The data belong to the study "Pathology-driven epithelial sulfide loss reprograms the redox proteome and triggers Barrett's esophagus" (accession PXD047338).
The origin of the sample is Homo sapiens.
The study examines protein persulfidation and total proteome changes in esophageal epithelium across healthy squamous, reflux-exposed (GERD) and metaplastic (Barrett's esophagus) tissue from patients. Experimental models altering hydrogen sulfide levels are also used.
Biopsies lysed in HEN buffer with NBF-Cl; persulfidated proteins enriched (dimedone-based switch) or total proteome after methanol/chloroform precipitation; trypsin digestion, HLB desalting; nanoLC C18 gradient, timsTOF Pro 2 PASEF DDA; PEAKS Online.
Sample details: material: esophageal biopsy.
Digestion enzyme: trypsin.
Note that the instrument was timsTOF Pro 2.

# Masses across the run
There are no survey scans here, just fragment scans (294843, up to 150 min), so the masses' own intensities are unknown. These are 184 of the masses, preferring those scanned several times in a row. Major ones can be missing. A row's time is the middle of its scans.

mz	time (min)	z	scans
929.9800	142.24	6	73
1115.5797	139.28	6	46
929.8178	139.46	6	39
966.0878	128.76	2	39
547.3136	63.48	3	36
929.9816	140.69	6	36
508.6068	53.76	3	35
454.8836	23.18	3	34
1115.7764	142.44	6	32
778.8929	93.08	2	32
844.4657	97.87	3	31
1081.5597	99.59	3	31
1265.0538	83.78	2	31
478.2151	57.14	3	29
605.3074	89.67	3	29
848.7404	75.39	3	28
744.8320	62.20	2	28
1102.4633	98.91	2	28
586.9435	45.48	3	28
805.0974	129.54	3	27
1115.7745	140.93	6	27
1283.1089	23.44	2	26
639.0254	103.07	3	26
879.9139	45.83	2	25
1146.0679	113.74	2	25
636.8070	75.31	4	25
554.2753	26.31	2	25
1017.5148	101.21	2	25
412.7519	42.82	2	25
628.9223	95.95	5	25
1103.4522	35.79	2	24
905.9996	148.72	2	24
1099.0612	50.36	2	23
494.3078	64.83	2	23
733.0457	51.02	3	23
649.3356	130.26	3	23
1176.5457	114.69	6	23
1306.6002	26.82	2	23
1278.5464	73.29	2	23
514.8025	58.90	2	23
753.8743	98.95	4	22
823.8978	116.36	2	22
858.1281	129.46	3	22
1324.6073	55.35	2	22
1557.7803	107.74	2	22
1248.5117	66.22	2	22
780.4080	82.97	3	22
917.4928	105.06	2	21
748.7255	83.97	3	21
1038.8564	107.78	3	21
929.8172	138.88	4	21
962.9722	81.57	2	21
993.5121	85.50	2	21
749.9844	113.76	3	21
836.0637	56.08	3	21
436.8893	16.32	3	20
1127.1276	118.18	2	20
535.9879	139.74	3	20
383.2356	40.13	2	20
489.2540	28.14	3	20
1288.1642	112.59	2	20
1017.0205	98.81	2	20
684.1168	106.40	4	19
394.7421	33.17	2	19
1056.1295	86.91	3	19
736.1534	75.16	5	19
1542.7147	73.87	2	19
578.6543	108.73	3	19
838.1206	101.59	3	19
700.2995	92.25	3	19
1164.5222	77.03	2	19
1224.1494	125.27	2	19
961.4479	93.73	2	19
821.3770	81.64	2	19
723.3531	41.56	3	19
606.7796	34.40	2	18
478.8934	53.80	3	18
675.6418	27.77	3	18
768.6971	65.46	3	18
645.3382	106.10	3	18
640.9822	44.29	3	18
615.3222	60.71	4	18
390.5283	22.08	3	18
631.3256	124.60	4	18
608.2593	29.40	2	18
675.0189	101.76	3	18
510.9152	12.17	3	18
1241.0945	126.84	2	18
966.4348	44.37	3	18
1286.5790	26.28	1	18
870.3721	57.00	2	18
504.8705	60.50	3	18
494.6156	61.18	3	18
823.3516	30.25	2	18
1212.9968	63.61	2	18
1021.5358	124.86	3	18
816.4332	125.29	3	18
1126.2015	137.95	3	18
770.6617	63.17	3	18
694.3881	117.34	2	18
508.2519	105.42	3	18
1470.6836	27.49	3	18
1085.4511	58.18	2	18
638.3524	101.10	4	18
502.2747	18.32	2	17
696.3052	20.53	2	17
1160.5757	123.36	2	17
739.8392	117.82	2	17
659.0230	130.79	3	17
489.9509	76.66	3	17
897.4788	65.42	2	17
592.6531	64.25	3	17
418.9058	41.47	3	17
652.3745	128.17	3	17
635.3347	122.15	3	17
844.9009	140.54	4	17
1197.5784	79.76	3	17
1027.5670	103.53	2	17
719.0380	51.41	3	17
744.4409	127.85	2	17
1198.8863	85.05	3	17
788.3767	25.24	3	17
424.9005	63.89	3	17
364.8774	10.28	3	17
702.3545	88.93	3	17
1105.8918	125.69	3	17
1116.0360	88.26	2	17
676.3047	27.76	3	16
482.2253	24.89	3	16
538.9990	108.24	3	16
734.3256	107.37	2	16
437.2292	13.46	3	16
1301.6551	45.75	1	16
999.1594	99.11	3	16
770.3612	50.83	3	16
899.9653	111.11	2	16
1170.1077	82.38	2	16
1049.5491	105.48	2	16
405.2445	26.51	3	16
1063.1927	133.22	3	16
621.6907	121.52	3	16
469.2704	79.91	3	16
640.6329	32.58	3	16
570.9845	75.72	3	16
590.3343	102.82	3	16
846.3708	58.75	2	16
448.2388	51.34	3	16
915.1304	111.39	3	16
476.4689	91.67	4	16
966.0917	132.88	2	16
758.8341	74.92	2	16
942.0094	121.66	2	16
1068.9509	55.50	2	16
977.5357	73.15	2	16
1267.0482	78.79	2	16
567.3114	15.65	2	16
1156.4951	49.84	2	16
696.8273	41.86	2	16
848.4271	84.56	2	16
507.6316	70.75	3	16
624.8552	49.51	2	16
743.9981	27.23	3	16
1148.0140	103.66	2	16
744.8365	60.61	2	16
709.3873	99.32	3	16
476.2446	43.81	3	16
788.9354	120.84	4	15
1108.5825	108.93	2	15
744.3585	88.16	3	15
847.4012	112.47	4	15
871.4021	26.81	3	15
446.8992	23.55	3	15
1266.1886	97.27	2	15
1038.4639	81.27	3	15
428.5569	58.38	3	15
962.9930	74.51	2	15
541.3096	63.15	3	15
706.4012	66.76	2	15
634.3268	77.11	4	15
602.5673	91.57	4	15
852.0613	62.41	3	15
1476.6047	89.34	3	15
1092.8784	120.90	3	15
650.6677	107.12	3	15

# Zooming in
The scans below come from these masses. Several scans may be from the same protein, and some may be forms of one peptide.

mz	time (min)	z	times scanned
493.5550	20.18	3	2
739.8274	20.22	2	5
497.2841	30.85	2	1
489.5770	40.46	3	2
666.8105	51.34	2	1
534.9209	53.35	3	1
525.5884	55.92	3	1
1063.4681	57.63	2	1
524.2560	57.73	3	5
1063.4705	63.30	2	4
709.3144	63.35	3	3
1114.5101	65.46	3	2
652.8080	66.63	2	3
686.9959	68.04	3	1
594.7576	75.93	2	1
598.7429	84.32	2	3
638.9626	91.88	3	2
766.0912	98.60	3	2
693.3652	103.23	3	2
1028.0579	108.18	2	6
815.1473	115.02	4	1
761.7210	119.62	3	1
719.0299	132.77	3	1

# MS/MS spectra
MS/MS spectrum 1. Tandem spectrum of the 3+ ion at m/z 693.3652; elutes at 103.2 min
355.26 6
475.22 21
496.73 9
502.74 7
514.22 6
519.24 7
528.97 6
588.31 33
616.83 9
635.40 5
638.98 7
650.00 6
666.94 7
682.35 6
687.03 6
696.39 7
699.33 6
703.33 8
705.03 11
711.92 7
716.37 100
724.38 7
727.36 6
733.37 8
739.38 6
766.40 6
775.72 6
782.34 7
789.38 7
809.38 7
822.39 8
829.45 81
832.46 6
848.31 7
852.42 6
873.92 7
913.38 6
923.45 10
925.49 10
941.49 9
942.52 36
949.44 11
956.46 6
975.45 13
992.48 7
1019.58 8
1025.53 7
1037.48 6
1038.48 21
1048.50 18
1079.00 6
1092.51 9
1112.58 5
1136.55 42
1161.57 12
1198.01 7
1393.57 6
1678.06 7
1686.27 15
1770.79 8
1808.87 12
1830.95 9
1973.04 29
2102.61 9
Ion assignments: 475.22: y4; 588.31: y5; 716.37: y6; 829.45: y7; 942.52: y8; 852.42: b8; 923.45: b9; 1037.48: b10; 1136.55: b11; 699.33: y6-NH3
ID: ILTATVDNANVLLQIDNAR with an aluminium ion in place of three protons (+23.958 Da) (unlocalised)
Certainty: 40%
Other candidates: n/a
Protein: Keratin, type I cytoskeletal 14 (KRT14, P02533) (or a close relative), a common contaminant, if the peptide is right

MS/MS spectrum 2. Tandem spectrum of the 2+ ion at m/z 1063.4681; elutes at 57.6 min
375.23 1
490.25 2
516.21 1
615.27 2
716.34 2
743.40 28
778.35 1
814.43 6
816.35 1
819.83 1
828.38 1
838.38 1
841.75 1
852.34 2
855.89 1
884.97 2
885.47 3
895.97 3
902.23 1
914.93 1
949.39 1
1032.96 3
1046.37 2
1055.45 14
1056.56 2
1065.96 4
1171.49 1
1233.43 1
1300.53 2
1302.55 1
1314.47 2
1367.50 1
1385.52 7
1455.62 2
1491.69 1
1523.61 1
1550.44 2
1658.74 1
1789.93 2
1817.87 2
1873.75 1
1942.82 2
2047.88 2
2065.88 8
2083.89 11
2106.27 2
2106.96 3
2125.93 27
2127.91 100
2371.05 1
Ion assignments: 375.23: y3; 490.25: y4; 743.40: y7; 814.43: y8; 885.47: y9; 1171.49: y11; 1300.53: y12
ID: GQVGGDVNVEM(ox)DAAPGVDLSR + an aluminium ion in place of three protons (+23.958 Da) (site open)
Certainty: 40%
Other candidates: n/a
Protein: Keratin, type I cytoskeletal 14 (KRT14, P02533) (or a close relative), a common contaminant, if the peptide is right

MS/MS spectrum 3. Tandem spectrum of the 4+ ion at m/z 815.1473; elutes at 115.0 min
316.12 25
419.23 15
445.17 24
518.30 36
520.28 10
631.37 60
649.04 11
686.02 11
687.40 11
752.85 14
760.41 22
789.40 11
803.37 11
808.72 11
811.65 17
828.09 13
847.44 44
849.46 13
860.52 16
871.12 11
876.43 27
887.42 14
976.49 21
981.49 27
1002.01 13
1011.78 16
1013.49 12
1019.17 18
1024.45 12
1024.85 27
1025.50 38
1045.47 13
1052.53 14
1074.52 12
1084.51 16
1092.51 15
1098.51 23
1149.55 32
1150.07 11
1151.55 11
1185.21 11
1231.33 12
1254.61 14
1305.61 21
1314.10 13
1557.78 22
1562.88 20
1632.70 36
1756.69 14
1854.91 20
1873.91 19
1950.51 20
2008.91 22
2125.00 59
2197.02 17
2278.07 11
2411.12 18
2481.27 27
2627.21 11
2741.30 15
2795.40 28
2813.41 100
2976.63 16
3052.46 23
Ion assignments: 419.23: y4; 518.30: y5; 631.37: y6; 760.41: y7; 847.44: y8; 1002.01: y18²⁺; 1052.53: y19²⁺; 2813.41: y24; 981.49: y25³⁺; 316.12: b3; 2125.00: b17; 1098.51: b18²⁺; 2411.12: b20; 2627.21: b22; 1314.10: b22²⁺; 2795.40: y24-H2O; 2008.91: b16-NH3; 445.17: internal EEW
ID: DAEEWFFTKTEELNREVATNSELVQSGK
Certainty: 90%
Other candidates: n/a
Protein: Keratin, type I cytoskeletal 14 (KRT14, P02533) (or a close relative), a common contaminant

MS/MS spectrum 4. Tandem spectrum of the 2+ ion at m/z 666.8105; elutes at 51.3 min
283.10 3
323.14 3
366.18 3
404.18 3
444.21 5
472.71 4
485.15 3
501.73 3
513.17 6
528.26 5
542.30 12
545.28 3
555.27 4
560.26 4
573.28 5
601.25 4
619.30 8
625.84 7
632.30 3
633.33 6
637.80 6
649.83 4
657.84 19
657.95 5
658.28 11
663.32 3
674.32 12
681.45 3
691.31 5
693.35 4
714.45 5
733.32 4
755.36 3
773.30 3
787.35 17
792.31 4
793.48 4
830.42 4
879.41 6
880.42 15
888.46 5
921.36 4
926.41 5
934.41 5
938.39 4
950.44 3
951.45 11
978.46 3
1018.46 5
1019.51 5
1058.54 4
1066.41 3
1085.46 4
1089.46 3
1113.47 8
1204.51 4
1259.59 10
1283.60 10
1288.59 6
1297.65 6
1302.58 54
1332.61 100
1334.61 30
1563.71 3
Ion assignments: 542.30: y4; 1018.46: y7; 1204.51: y9; 444.21: b4; 938.39: b7; 1085.46: b8; 921.36: b7-NH3; 1332.61: parent
ID: KDAEEW(diox)FFTK
Certainty: 40%
Other candidates: n/a
Protein: Keratin, type I cytoskeletal 14 (KRT14, P02533) (or a close relative), a common contaminant, if the peptide is right

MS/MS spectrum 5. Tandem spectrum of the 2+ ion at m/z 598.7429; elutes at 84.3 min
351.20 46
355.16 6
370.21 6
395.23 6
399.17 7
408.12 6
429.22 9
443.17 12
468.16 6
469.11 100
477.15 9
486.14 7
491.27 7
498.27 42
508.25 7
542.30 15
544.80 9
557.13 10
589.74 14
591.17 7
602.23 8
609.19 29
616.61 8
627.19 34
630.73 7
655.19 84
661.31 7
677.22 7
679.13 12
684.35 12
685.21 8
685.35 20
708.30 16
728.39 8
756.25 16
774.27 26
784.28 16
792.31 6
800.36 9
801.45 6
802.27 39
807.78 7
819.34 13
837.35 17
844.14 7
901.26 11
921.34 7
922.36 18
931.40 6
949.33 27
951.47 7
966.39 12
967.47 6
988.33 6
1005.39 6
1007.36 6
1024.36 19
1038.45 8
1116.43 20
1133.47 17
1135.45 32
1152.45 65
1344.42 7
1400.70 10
Ion assignments: 395.23: y3; 542.30: y4; 728.39: y5; 469.11: b4; 655.19: b5; 802.27: b6; 949.33: b7; 774.27: a6; 589.74: parent-H2O²⁺
ID: DAEEWFFTK with an aluminium ion in place of three protons (+23.958 Da) (unlocalised)
Certainty: 85%
Other candidates: n/a
Protein: Keratin, type I cytoskeletal 14 (KRT14, P02533) (or a close relative), a common contaminant

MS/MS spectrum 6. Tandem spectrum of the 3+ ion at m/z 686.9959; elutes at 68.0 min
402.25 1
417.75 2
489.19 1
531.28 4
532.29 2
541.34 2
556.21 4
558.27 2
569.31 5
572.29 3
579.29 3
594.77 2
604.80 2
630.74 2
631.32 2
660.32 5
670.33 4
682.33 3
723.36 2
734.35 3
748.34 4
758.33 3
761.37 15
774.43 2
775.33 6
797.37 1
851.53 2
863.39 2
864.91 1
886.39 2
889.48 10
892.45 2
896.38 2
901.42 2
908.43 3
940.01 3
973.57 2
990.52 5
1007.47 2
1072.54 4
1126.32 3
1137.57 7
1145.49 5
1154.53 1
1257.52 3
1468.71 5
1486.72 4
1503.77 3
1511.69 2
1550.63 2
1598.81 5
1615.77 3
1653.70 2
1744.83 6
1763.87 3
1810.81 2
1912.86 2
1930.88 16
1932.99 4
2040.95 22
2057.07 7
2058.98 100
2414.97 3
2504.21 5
Ion assignments: 402.25: y3; 531.28: y4; 660.32: y5; 761.37: y6; 889.48: y7; 990.52: y8; 1137.57: y9; 1486.72: y11; 1615.77: y12; 1744.83: y13; 908.43: y14²⁺; 1930.88: y15; 775.33: b6; 1468.71: y11-H2O; 1912.86: y15-H2O; 1511.69: b12-NH3; 2058.98: parent
ID: KDAEEW(ox)FFTKTEELNR
Certainty: 90%
Other candidates: n/a
Protein: Keratin, type I cytoskeletal 14 (KRT14, P02533) (or a close relative), a common contaminant

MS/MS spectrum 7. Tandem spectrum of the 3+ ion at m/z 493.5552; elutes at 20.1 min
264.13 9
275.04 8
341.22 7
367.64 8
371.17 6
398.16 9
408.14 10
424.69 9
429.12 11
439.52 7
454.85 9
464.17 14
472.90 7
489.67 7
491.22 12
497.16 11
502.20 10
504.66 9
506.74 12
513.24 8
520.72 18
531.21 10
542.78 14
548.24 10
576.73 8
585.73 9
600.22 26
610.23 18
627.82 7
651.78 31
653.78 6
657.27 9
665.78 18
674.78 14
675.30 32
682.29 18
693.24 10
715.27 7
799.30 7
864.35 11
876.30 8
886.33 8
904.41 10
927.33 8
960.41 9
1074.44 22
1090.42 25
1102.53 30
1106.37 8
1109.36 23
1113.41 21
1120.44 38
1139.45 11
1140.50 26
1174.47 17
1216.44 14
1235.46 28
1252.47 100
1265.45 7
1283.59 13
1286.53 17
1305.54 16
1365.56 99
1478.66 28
Ion assignments: nothing assigned
ID: none found

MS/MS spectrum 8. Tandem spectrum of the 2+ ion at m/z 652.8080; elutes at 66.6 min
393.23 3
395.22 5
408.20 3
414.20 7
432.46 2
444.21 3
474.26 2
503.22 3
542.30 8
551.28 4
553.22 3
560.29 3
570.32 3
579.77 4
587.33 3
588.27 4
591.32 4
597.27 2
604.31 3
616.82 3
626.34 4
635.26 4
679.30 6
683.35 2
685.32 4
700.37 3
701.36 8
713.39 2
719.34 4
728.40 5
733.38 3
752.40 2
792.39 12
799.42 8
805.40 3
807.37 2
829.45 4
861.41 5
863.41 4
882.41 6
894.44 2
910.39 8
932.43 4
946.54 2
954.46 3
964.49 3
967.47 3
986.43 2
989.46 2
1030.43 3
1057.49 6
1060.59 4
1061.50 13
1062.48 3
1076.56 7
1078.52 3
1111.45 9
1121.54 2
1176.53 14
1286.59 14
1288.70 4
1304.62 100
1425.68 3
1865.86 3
Ion assignments: 395.22: y3; 542.30: y4; 861.41: y6; 1061.50: y8; 1176.53: y9; 444.21: b4; 910.39: b7; 882.41: a7; 1304.62: parent
ID: KDAEEW(kyn)FFTK
Certainty: 40%
Other candidates: n/a
Protein: Keratin, type I cytoskeletal 14 (KRT14, P02533) (or a close relative), a common contaminant, if the peptide is right

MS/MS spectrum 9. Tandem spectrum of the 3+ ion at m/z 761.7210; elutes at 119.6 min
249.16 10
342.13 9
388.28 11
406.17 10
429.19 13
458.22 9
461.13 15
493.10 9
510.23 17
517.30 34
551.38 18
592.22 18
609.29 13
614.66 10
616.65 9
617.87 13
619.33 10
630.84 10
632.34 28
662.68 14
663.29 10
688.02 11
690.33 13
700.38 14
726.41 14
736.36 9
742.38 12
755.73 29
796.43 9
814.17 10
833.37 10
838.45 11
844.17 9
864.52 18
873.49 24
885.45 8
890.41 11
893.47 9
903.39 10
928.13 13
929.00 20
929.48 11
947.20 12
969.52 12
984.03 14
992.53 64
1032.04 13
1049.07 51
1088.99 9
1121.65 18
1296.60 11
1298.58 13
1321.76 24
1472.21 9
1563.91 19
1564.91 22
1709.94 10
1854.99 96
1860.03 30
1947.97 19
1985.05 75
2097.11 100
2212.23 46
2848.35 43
Ion assignments: 864.52: y7; 1121.65: y9; 617.87: y10²⁺; 1321.76: y11; 1563.91: y13; 1854.99: y15; 992.53: y16²⁺; 2097.11: y17; 1049.07: y17²⁺; 429.19: b4; 592.22: b5; 833.37: b7; 984.03: y16-NH3²⁺; 755.73: parent-H2O³⁺; 458.22: internal QIES; 1564.91: y13 isotope
ID: ADLEM(diox)QIESLKEELAYLKK
Certainty: 90%
Other candidates: n/a
Protein: Keratin, type I cytoskeletal 14 (KRT14, P02533) (or a close relative), a common contaminant

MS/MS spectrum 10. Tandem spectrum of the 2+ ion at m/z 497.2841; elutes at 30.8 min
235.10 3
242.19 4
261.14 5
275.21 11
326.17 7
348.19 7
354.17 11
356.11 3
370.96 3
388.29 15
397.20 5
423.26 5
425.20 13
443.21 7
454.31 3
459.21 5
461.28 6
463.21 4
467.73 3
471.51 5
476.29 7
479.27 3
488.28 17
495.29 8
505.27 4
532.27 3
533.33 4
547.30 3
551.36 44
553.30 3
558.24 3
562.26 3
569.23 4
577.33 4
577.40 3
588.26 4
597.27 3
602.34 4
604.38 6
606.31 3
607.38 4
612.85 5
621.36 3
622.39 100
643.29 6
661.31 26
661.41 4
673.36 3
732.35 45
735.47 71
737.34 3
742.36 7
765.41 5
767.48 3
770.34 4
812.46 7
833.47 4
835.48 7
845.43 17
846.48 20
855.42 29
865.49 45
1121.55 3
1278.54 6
Ion assignments: 275.21: y2; 388.29: y3; 551.36: y4; 622.39: y5; 735.47: y6; 443.21: b4; 354.17: b3-H2O; 425.20: b4-H2O; 588.26: b5-H2O; 488.28: parent-H2O²⁺; 242.19: internal LK; 348.19: internal LAY; 461.28: internal LAYL
ID: EELAYLKK
Certainty: 99%
Other candidates: n/a
Protein: Keratin, type I cytoskeletal 14 (KRT14, P02533) (or a close relative), a common contaminant

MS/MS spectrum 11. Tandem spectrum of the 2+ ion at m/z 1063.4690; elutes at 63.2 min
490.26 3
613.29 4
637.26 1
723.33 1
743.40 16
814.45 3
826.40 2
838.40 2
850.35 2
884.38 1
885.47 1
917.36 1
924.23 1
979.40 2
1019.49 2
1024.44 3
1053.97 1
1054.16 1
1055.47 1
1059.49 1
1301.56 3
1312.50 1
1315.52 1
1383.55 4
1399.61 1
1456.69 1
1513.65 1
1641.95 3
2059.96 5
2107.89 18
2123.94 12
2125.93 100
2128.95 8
Ion assignments: 490.26: y4; 743.40: y7; 814.45: y8; 885.47: y9; 1399.61: y13; 1513.65: y14; 613.29: b7; 826.40: b9; 979.40: b10; 1312.50: b13; 1383.55: b14; 884.38: y17-NH3²⁺; 2125.93: parent
ID: GQVGGDVNVEM(ox)DAAPGVDLSR + an aluminium ion in place of three protons (+23.958 Da) (site open)
Certainty: 40%
Other candidates: n/a
Protein: Keratin, type I cytoskeletal 14 (KRT14, P02533) (or a close relative), a common contaminant, if the peptide is right

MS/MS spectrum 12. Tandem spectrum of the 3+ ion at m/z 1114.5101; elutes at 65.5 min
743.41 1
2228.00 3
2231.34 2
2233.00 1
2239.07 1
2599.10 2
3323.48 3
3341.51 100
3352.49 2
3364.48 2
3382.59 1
Ion assignments: 743.41: y7; 2599.10: b24; 3341.51: parent
ID: NHEEEM(ox)NALRGQVGGDVNVEM(ox)DAAPGVDLSR
Certainty: 60%
Other candidates: n/a
Protein: Keratin, type I cytoskeletal 14 (KRT14, P02533) (or a close relative), a common contaminant, if the peptide is right

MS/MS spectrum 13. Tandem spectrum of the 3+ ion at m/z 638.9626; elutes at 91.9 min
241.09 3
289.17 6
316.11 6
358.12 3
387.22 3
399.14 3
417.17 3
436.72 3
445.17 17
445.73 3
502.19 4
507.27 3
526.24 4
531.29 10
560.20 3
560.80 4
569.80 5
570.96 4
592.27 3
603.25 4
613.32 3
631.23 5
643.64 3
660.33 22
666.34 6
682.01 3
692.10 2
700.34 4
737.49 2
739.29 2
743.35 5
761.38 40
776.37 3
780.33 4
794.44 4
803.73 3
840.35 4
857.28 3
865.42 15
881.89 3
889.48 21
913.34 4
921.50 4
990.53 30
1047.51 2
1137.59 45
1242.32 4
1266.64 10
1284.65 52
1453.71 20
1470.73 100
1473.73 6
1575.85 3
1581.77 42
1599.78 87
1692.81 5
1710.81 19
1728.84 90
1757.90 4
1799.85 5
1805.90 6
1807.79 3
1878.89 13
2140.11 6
Compared with scan 6, this peptide measures about 144.10 Da lighter. The peaks in common include scan 6's y4, y5, y6, y7, y8 and y9. Moved by the same mass: scan 6's b6 to 631.23 (b5 here).
Ion assignments: 531.29: y4; 660.33: y5; 761.38: y6; 889.48: y7; 990.53: y8; 1137.59: y9; 1284.65: y10; 1470.73: y11; 1599.78: y12; 1728.84: y13; 1799.85: y14; 316.11: b3; 631.23: b5; 436.72: y7-NH3²⁺; 1266.64: y10-H2O; 1453.71: y11-NH3; 1581.77: y12-H2O; 1710.81: y13-H2O
ID: DAEEWFFTKTEELNR
Certainty: 99%
Other candidates: n/a
Protein: Keratin, type I cytoskeletal 14 (KRT14, P02533) (or a close relative), a common contaminant

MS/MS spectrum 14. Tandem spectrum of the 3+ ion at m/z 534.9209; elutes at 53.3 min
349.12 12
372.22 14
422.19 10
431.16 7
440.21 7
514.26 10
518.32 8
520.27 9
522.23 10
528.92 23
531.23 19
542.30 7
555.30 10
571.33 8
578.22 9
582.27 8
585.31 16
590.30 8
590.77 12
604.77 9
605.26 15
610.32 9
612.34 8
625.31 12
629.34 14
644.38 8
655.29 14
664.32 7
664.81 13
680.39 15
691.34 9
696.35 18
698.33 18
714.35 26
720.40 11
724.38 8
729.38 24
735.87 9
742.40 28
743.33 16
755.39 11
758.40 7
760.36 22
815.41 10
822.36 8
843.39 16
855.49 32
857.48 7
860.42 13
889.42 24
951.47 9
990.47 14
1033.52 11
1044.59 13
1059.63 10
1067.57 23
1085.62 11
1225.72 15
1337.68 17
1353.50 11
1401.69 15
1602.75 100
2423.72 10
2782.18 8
Ion assignments: 542.30: y4; 760.36: y5; 889.42: y6; 585.31: b5; 714.35: b6; 843.39: b7; 531.23: b8²⁺; 604.77: b9²⁺; 743.33: y5-NH3; 696.35: b6-H2O; 522.23: b8-H2O²⁺; 528.92: parent-H2O³⁺; 1602.75: parent
ID: NRKDAEEW(diox)FFTK
Certainty: 40%
Other candidates: n/a
Protein: Keratin, type I cytoskeletal 14 (KRT14, P02533) (or a close relative), a common contaminant, if the peptide is right

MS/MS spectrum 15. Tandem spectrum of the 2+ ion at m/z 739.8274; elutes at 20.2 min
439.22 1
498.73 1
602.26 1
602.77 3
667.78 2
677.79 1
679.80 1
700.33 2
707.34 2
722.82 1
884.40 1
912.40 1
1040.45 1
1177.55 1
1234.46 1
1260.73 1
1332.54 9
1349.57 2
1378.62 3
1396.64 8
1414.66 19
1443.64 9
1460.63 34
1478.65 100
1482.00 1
Ion assignments: 439.22: y3; 912.40: b7; 1040.45: b8; 602.26: b9²⁺; 1332.54: b10; 1234.46: y9-H2O; 884.40: a7
ID: ILNEM(ox)RDQYEK + an aluminium ion in place of three protons (+23.958 Da) (site open)
Certainty: 40%
Other candidates: n/a
Protein: Keratin, type I cytoskeletal 14 (KRT14, P02533) (or a close relative), a common contaminant, if the peptide is right

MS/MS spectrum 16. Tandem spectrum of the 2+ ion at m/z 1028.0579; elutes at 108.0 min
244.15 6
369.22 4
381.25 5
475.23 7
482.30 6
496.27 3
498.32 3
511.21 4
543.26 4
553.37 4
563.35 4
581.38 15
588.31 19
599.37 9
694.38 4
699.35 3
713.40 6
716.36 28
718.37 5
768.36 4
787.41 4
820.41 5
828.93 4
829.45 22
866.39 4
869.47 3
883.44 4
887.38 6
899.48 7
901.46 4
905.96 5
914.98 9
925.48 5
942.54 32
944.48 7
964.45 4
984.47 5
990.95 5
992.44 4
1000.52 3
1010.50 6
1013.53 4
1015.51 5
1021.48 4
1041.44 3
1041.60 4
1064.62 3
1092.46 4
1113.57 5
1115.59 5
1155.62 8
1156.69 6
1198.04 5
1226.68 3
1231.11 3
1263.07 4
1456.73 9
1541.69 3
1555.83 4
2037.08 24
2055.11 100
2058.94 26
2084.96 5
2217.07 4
Ion assignments: 475.23: y4; 588.31: y5; 716.36: y6; 829.45: y7; 942.54: y8; 1041.60: y9; 1456.73: y13; 1555.83: y14; 828.93: y15²⁺; 914.98: y17²⁺; 599.37: b6; 1113.57: b11; 1226.68: b12; 699.35: y6-NH3; 820.41: y15-NH3²⁺; 905.96: y17-H2O²⁺; 381.25: b4-H2O; 482.30: b5-H2O; 581.38: b6-H2O; 883.44: b9-NH3; 2055.11: parent
ID: ILTATVDN(deam)ANVLLQIDNAR
Certainty: 75%
Other candidates: ILTATVDNAN(deam)VLLQIDNAR, 15%
The fragments leave the site open.
Protein: Keratin, type I cytoskeletal 14 (KRT14, P02533) (or a close relative), a common contaminant

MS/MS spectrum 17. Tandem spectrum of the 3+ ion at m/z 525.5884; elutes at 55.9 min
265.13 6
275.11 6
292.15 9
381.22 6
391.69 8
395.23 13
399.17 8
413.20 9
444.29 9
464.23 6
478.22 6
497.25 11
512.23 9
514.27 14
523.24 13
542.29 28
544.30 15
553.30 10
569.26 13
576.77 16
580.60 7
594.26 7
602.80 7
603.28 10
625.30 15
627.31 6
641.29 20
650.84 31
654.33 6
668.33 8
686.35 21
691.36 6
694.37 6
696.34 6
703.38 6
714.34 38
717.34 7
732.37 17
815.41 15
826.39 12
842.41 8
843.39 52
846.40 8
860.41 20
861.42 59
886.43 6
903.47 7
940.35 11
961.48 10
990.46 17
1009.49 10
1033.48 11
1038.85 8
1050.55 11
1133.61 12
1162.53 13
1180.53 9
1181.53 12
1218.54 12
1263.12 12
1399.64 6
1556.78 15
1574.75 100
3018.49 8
Compared with scan 5, this peptide measures about 378.27 Da heavier. The peaks in common include that scan's y3 and y4. Moved by the same mass: scan 5's b5 to 1033.48 (b8 here), b6 to 1180.53 (b9 here).
Ion assignments: 395.23: y3; 542.29: y4; 732.37: y5; 861.42: y6; 990.46: y7; 514.27: b4; 714.34: b6; 843.39: b7; 1033.48: b8; 1180.53: b9; 497.25: b4-NH3; 696.34: b6-H2O; 413.20: b7-H2O²⁺; 1162.53: b9-H2O; 1574.75: parent; 1181.53: b9 isotope
ID: NRKDAEEW(kyn)FFTK
Certainty: 90%
Other candidates: n/a
Protein: Keratin, type I cytoskeletal 14 (KRT14, P02533) (or a close relative), a common contaminant

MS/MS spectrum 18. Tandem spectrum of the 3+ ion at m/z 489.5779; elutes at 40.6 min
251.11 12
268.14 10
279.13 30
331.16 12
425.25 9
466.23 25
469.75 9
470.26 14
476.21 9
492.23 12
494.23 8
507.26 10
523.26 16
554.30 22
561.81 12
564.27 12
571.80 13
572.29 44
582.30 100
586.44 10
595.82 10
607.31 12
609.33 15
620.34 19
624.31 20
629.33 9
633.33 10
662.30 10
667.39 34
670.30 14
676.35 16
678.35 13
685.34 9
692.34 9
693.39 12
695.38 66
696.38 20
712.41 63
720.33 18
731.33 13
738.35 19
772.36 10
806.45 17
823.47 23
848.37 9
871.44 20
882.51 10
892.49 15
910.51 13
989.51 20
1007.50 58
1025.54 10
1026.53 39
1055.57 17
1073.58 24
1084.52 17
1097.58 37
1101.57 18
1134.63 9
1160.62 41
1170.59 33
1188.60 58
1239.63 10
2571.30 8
Ion assignments: 279.13: y2; 772.36: y6; 582.30: b5; 695.38: b6; 823.47: b7; 469.75: b8²⁺; 1101.57: b9; 1188.60: b10; 268.14: b2-NH3; 678.35: b6-NH3; 806.45: b7-NH3; 1170.59: b10-H2O; 554.30: a5; 667.39: a6
ID: QRPAEIKDYSPY
Certainty: 99%
Other candidates: n/a
Protein: Keratin, type I cytoskeletal 14 (KRT14, P02533) (or a close relative), a common contaminant

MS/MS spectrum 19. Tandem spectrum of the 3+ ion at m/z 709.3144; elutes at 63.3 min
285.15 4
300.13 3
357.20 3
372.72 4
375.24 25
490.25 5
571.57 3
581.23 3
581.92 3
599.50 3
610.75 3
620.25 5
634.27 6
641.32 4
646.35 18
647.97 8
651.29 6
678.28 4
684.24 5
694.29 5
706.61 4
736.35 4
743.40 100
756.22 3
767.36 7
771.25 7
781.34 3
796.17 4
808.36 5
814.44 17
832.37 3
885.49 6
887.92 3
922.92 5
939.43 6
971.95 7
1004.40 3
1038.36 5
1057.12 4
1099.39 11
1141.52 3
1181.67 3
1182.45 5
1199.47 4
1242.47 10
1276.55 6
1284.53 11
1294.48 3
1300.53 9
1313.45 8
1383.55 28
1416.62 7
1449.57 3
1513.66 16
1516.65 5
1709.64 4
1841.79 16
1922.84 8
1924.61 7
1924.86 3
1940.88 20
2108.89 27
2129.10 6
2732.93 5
Ion assignments: 375.24: y3; 646.35: y6; 743.40: y7; 814.44: y8; 885.49: y9; 1300.53: y12; 1513.66: y14; 1841.79: y18; 1940.88: y19; 1383.55: b14; 1922.84: y19-H2O; 1294.48: b13-H2O
ID: GQVGGDVNVEM(ox)DAAPGVDLSR, carrying an aluminium ion in place of three protons (+23.958 Da) at an undetermined site
Certainty: 40%
Other candidates: n/a
Protein: Keratin, type I cytoskeletal 14 (KRT14, P02533) (or a close relative), a common contaminant, if the peptide is right

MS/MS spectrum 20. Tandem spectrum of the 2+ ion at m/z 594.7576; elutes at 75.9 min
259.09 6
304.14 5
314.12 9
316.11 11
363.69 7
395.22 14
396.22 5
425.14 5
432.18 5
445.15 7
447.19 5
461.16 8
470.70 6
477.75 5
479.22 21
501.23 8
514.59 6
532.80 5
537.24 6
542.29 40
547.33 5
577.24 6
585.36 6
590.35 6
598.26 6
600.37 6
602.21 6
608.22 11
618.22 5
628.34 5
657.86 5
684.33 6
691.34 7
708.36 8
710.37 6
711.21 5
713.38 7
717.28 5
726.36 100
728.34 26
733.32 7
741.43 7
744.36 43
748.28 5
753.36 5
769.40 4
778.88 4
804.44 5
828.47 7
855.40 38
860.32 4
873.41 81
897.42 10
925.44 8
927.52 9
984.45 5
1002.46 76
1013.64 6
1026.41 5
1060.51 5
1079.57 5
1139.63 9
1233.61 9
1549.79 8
Relative to scan 13, the neutral mass is about 726.37 Da lighter. The peaks in common include that scan's b3. Shifted by that mass: that scan's y11 to 744.36 (y5 here), y12 to 873.41 (y6 here), y13 to 1002.46 (y7 here).
Ion assignments: 395.22: y3; 542.29: y4; 744.36: y5; 873.41: y6; 1002.46: y7; 537.24: y8²⁺; 316.11: b3; 445.15: b4; 726.36: y5-H2O; 363.69: y5-H2O²⁺; 855.40: y6-H2O; 984.45: y7-H2O; 461.16: internal EEW(ox); 598.26: internal W(ox)FFT
ID: DAEEW(ox)FFTK
Certainty: 90%
Other candidates: n/a
Protein: Keratin, type I cytoskeletal 14 (KRT14, P02533) (or a close relative), a common contaminant

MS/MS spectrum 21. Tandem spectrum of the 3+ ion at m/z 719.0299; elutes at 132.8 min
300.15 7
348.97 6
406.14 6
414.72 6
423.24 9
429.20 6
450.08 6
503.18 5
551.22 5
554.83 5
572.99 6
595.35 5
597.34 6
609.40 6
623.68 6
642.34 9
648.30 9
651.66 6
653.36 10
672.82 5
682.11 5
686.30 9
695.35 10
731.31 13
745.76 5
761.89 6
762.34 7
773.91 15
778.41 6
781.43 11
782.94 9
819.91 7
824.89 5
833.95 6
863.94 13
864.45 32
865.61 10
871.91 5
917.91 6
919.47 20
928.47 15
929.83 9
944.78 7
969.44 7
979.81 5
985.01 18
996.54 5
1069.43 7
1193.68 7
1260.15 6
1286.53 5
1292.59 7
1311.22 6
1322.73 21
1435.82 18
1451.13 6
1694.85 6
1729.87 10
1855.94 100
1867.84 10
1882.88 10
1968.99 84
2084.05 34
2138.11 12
Ion assignments: 1193.68: y10; 597.34: y10²⁺; 1322.73: y11; 1435.82: y12; 863.94: y14²⁺; 1855.94: y15; 928.47: y15²⁺; 1968.99: y16; 985.01: y16²⁺; 2084.05: y17; 695.35: y17³⁺; 300.15: b3; 429.20: b4; 653.36: y11-NH3²⁺; 773.91: y13-NH3²⁺; 919.47: y15-H2O²⁺
ID: ADLEM(diox)QIESLKEELAYLK
Certainty: 40%
Other candidates: n/a
Protein: Keratin, type I cytoskeletal 14 (KRT14, P02533) (or a close relative), a common contaminant, if the peptide is right

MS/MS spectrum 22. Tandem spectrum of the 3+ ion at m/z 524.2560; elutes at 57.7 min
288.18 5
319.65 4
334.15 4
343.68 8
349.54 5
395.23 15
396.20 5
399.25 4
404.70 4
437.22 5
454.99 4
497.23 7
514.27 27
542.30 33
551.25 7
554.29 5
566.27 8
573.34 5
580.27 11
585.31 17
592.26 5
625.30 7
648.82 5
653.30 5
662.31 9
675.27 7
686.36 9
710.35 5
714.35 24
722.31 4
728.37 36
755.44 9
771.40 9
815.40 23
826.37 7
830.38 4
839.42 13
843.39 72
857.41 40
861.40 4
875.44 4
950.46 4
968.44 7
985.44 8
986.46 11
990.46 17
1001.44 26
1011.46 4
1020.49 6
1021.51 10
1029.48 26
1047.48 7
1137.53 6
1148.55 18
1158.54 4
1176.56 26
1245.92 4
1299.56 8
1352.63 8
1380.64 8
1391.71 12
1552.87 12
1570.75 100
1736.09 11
Against scan 17, this peptide measures about 4.00 Da lighter. The peaks in common include that scan's b4, b6, b7, y3 and y4. Moved by the same mass: that scan's b8 to 1029.48, b9 to 1176.56, y5 to 728.37, y6 to 857.41, y7 to 986.46.
Ion assignments: 395.23: y3; 542.30: y4; 728.37: y5; 857.41: y6; 986.46: y7; 399.25: b3; 514.27: b4; 585.31: b5; 714.35: b6; 843.39: b7; 1029.48: b8; 1176.56: b9; 662.31: b10²⁺; 710.35: y5-H2O; 839.42: y6-H2O; 968.44: y7-H2O; 826.37: b7-NH3; 1011.46: b8-H2O; 1158.54: b9-H2O; 580.27: b9-NH3²⁺; 653.30: b10-H2O²⁺; 686.36: a6; 815.40: a7; 1570.75: parent
ID: NRKDAEEWFFTK
Certainty: 99%
Other candidates: n/a
Protein: Keratin, type I cytoskeletal 14 (KRT14, P02533) (or a close relative), a common contaminant

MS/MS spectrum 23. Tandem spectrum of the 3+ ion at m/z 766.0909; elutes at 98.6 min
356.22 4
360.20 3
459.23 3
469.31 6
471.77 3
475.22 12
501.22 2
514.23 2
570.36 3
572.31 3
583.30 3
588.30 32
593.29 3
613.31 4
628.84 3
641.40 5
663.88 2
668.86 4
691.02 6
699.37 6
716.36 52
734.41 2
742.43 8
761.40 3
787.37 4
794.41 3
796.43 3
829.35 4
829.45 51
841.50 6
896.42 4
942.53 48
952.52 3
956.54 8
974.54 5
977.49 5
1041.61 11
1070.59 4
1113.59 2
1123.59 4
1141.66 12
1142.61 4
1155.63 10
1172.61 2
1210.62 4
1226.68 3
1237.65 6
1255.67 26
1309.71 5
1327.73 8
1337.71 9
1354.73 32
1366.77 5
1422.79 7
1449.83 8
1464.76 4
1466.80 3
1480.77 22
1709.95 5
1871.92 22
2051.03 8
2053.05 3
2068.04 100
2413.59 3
Ion assignments: 360.20: y3; 475.22: y4; 588.30: y5; 716.36: y6; 829.45: y7; 942.53: y8; 471.77: y8²⁺; 1041.61: y9; 1155.63: y10; 1226.68: y11; 469.31: b4; 570.36: b5; 641.40: b6; 841.50: b8; 956.54: b9; 1070.59: b10; 1255.67: b12; 1354.73: b13; 734.41: b14²⁺; 1123.59: b11-H2O; 1237.65: b12-H2O; 1337.71: b13-NH3; 668.86: b13-H2O²⁺; 1449.83: b14-H2O
ID: NKILTATVDNANVLLQIDNAR
Certainty: 99%
Other candidates: n/a
Protein: Keratin, type I cytoskeletal 14 (KRT14, P02533) (or a close relative), a common contaminant

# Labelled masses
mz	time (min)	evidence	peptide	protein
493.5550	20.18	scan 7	not assigned	-
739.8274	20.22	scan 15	ILNEM(ox)RDQYEK + an aluminium ion in place of three protons (+23.958 Da) (site open) (only a guess)	KRT14 (or a close relative), a contaminant, if the peptide is right
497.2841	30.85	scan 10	EELAYLKK	KRT14 (or a close relative), a contaminant
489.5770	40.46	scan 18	QRPAEIKDYSPY	KRT14 (or a close relative), a contaminant
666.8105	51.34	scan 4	KDAEEW(diox)FFTK (only a guess)	KRT14 (or a close relative), a contaminant, if the peptide is right
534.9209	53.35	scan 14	NRKDAEEW(diox)FFTK (only a guess)	KRT14 (or a close relative), a contaminant, if the peptide is right
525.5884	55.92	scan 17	NRKDAEEW(kyn)FFTK	KRT14 (or a close relative), a contaminant
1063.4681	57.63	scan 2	GQVGGDVNVEM(ox)DAAPGVDLSR with an aluminium ion in place of three protons (+23.958 Da); the site is not settled (only a guess)	KRT14 (or a close relative), a contaminant, if the peptide is right
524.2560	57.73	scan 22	NRKDAEEWFFTK	KRT14 (or a close relative), a contaminant
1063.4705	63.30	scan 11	GQVGGDVNVEM(ox)DAAPGVDLSR + an aluminium ion in place of three protons (+23.958 Da) (site open) (only a guess)	KRT14 (or a close relative), a contaminant, if the peptide is right
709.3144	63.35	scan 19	GQVGGDVNVEM(ox)DAAPGVDLSR, carrying an aluminium ion in place of three protons (+23.958 Da) at an undetermined site (only a guess)	KRT14 (or a close relative), a contaminant, if the peptide is right
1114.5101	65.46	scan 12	NHEEEM(ox)NALRGQVGGDVNVEM(ox)DAAPGVDLSR (uncertain)	KRT14 (or a close relative), a contaminant, if the peptide is right
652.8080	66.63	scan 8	KDAEEW(kyn)FFTK (only a guess)	KRT14 (or a close relative), a contaminant, if the peptide is right
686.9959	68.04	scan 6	KDAEEW(ox)FFTKTEELNR	KRT14 (or a close relative), a contaminant
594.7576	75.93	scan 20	DAEEW(ox)FFTK	KRT14 (or a close relative), a contaminant
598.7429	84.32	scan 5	DAEEWFFTK with an aluminium ion in place of three protons (+23.958 Da); the site is not settled	KRT14 (or a close relative), a contaminant
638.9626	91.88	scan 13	DAEEWFFTKTEELNR	KRT14 (or a close relative), a contaminant
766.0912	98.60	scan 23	NKILTATVDNANVLLQIDNAR	KRT14 (or a close relative), a contaminant
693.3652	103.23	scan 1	ILTATVDNANVLLQIDNAR plus an aluminium ion in place of three protons (+23.958 Da), site not determined (only a guess)	KRT14 (or a close relative), a contaminant, if the peptide is right
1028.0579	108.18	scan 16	ILTATVDN(deam)ANVLLQIDNAR (site uncertain)	KRT14 (or a close relative), a contaminant
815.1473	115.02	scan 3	DAEEWFFTKTEELNREVATNSELVQSGK	KRT14 (or a close relative), a contaminant
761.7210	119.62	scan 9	ADLEM(diox)QIESLKEELAYLKK	KRT14 (or a close relative), a contaminant
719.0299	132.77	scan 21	ADLEM(diox)QIESLKEELAYLK (only a guess)	KRT14 (or a close relative), a contaminant, if the peptide is right

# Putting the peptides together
- Scans 3, 5, 6, 9, 10, 13, 16, 17, 18, 20, 22 and 23: 10 peptides of Keratin, type I cytoskeletal 14 (KRT14, P02533), a common contaminant. These scans cover residues 154-165, 174-194, 233-251 and 298-328 of its 472 residues. 1 of the peptides could also come from a close relative. Scans 1, 2, 4, 8, 11, 12, 14, 15, 19 and 21 may belong here too.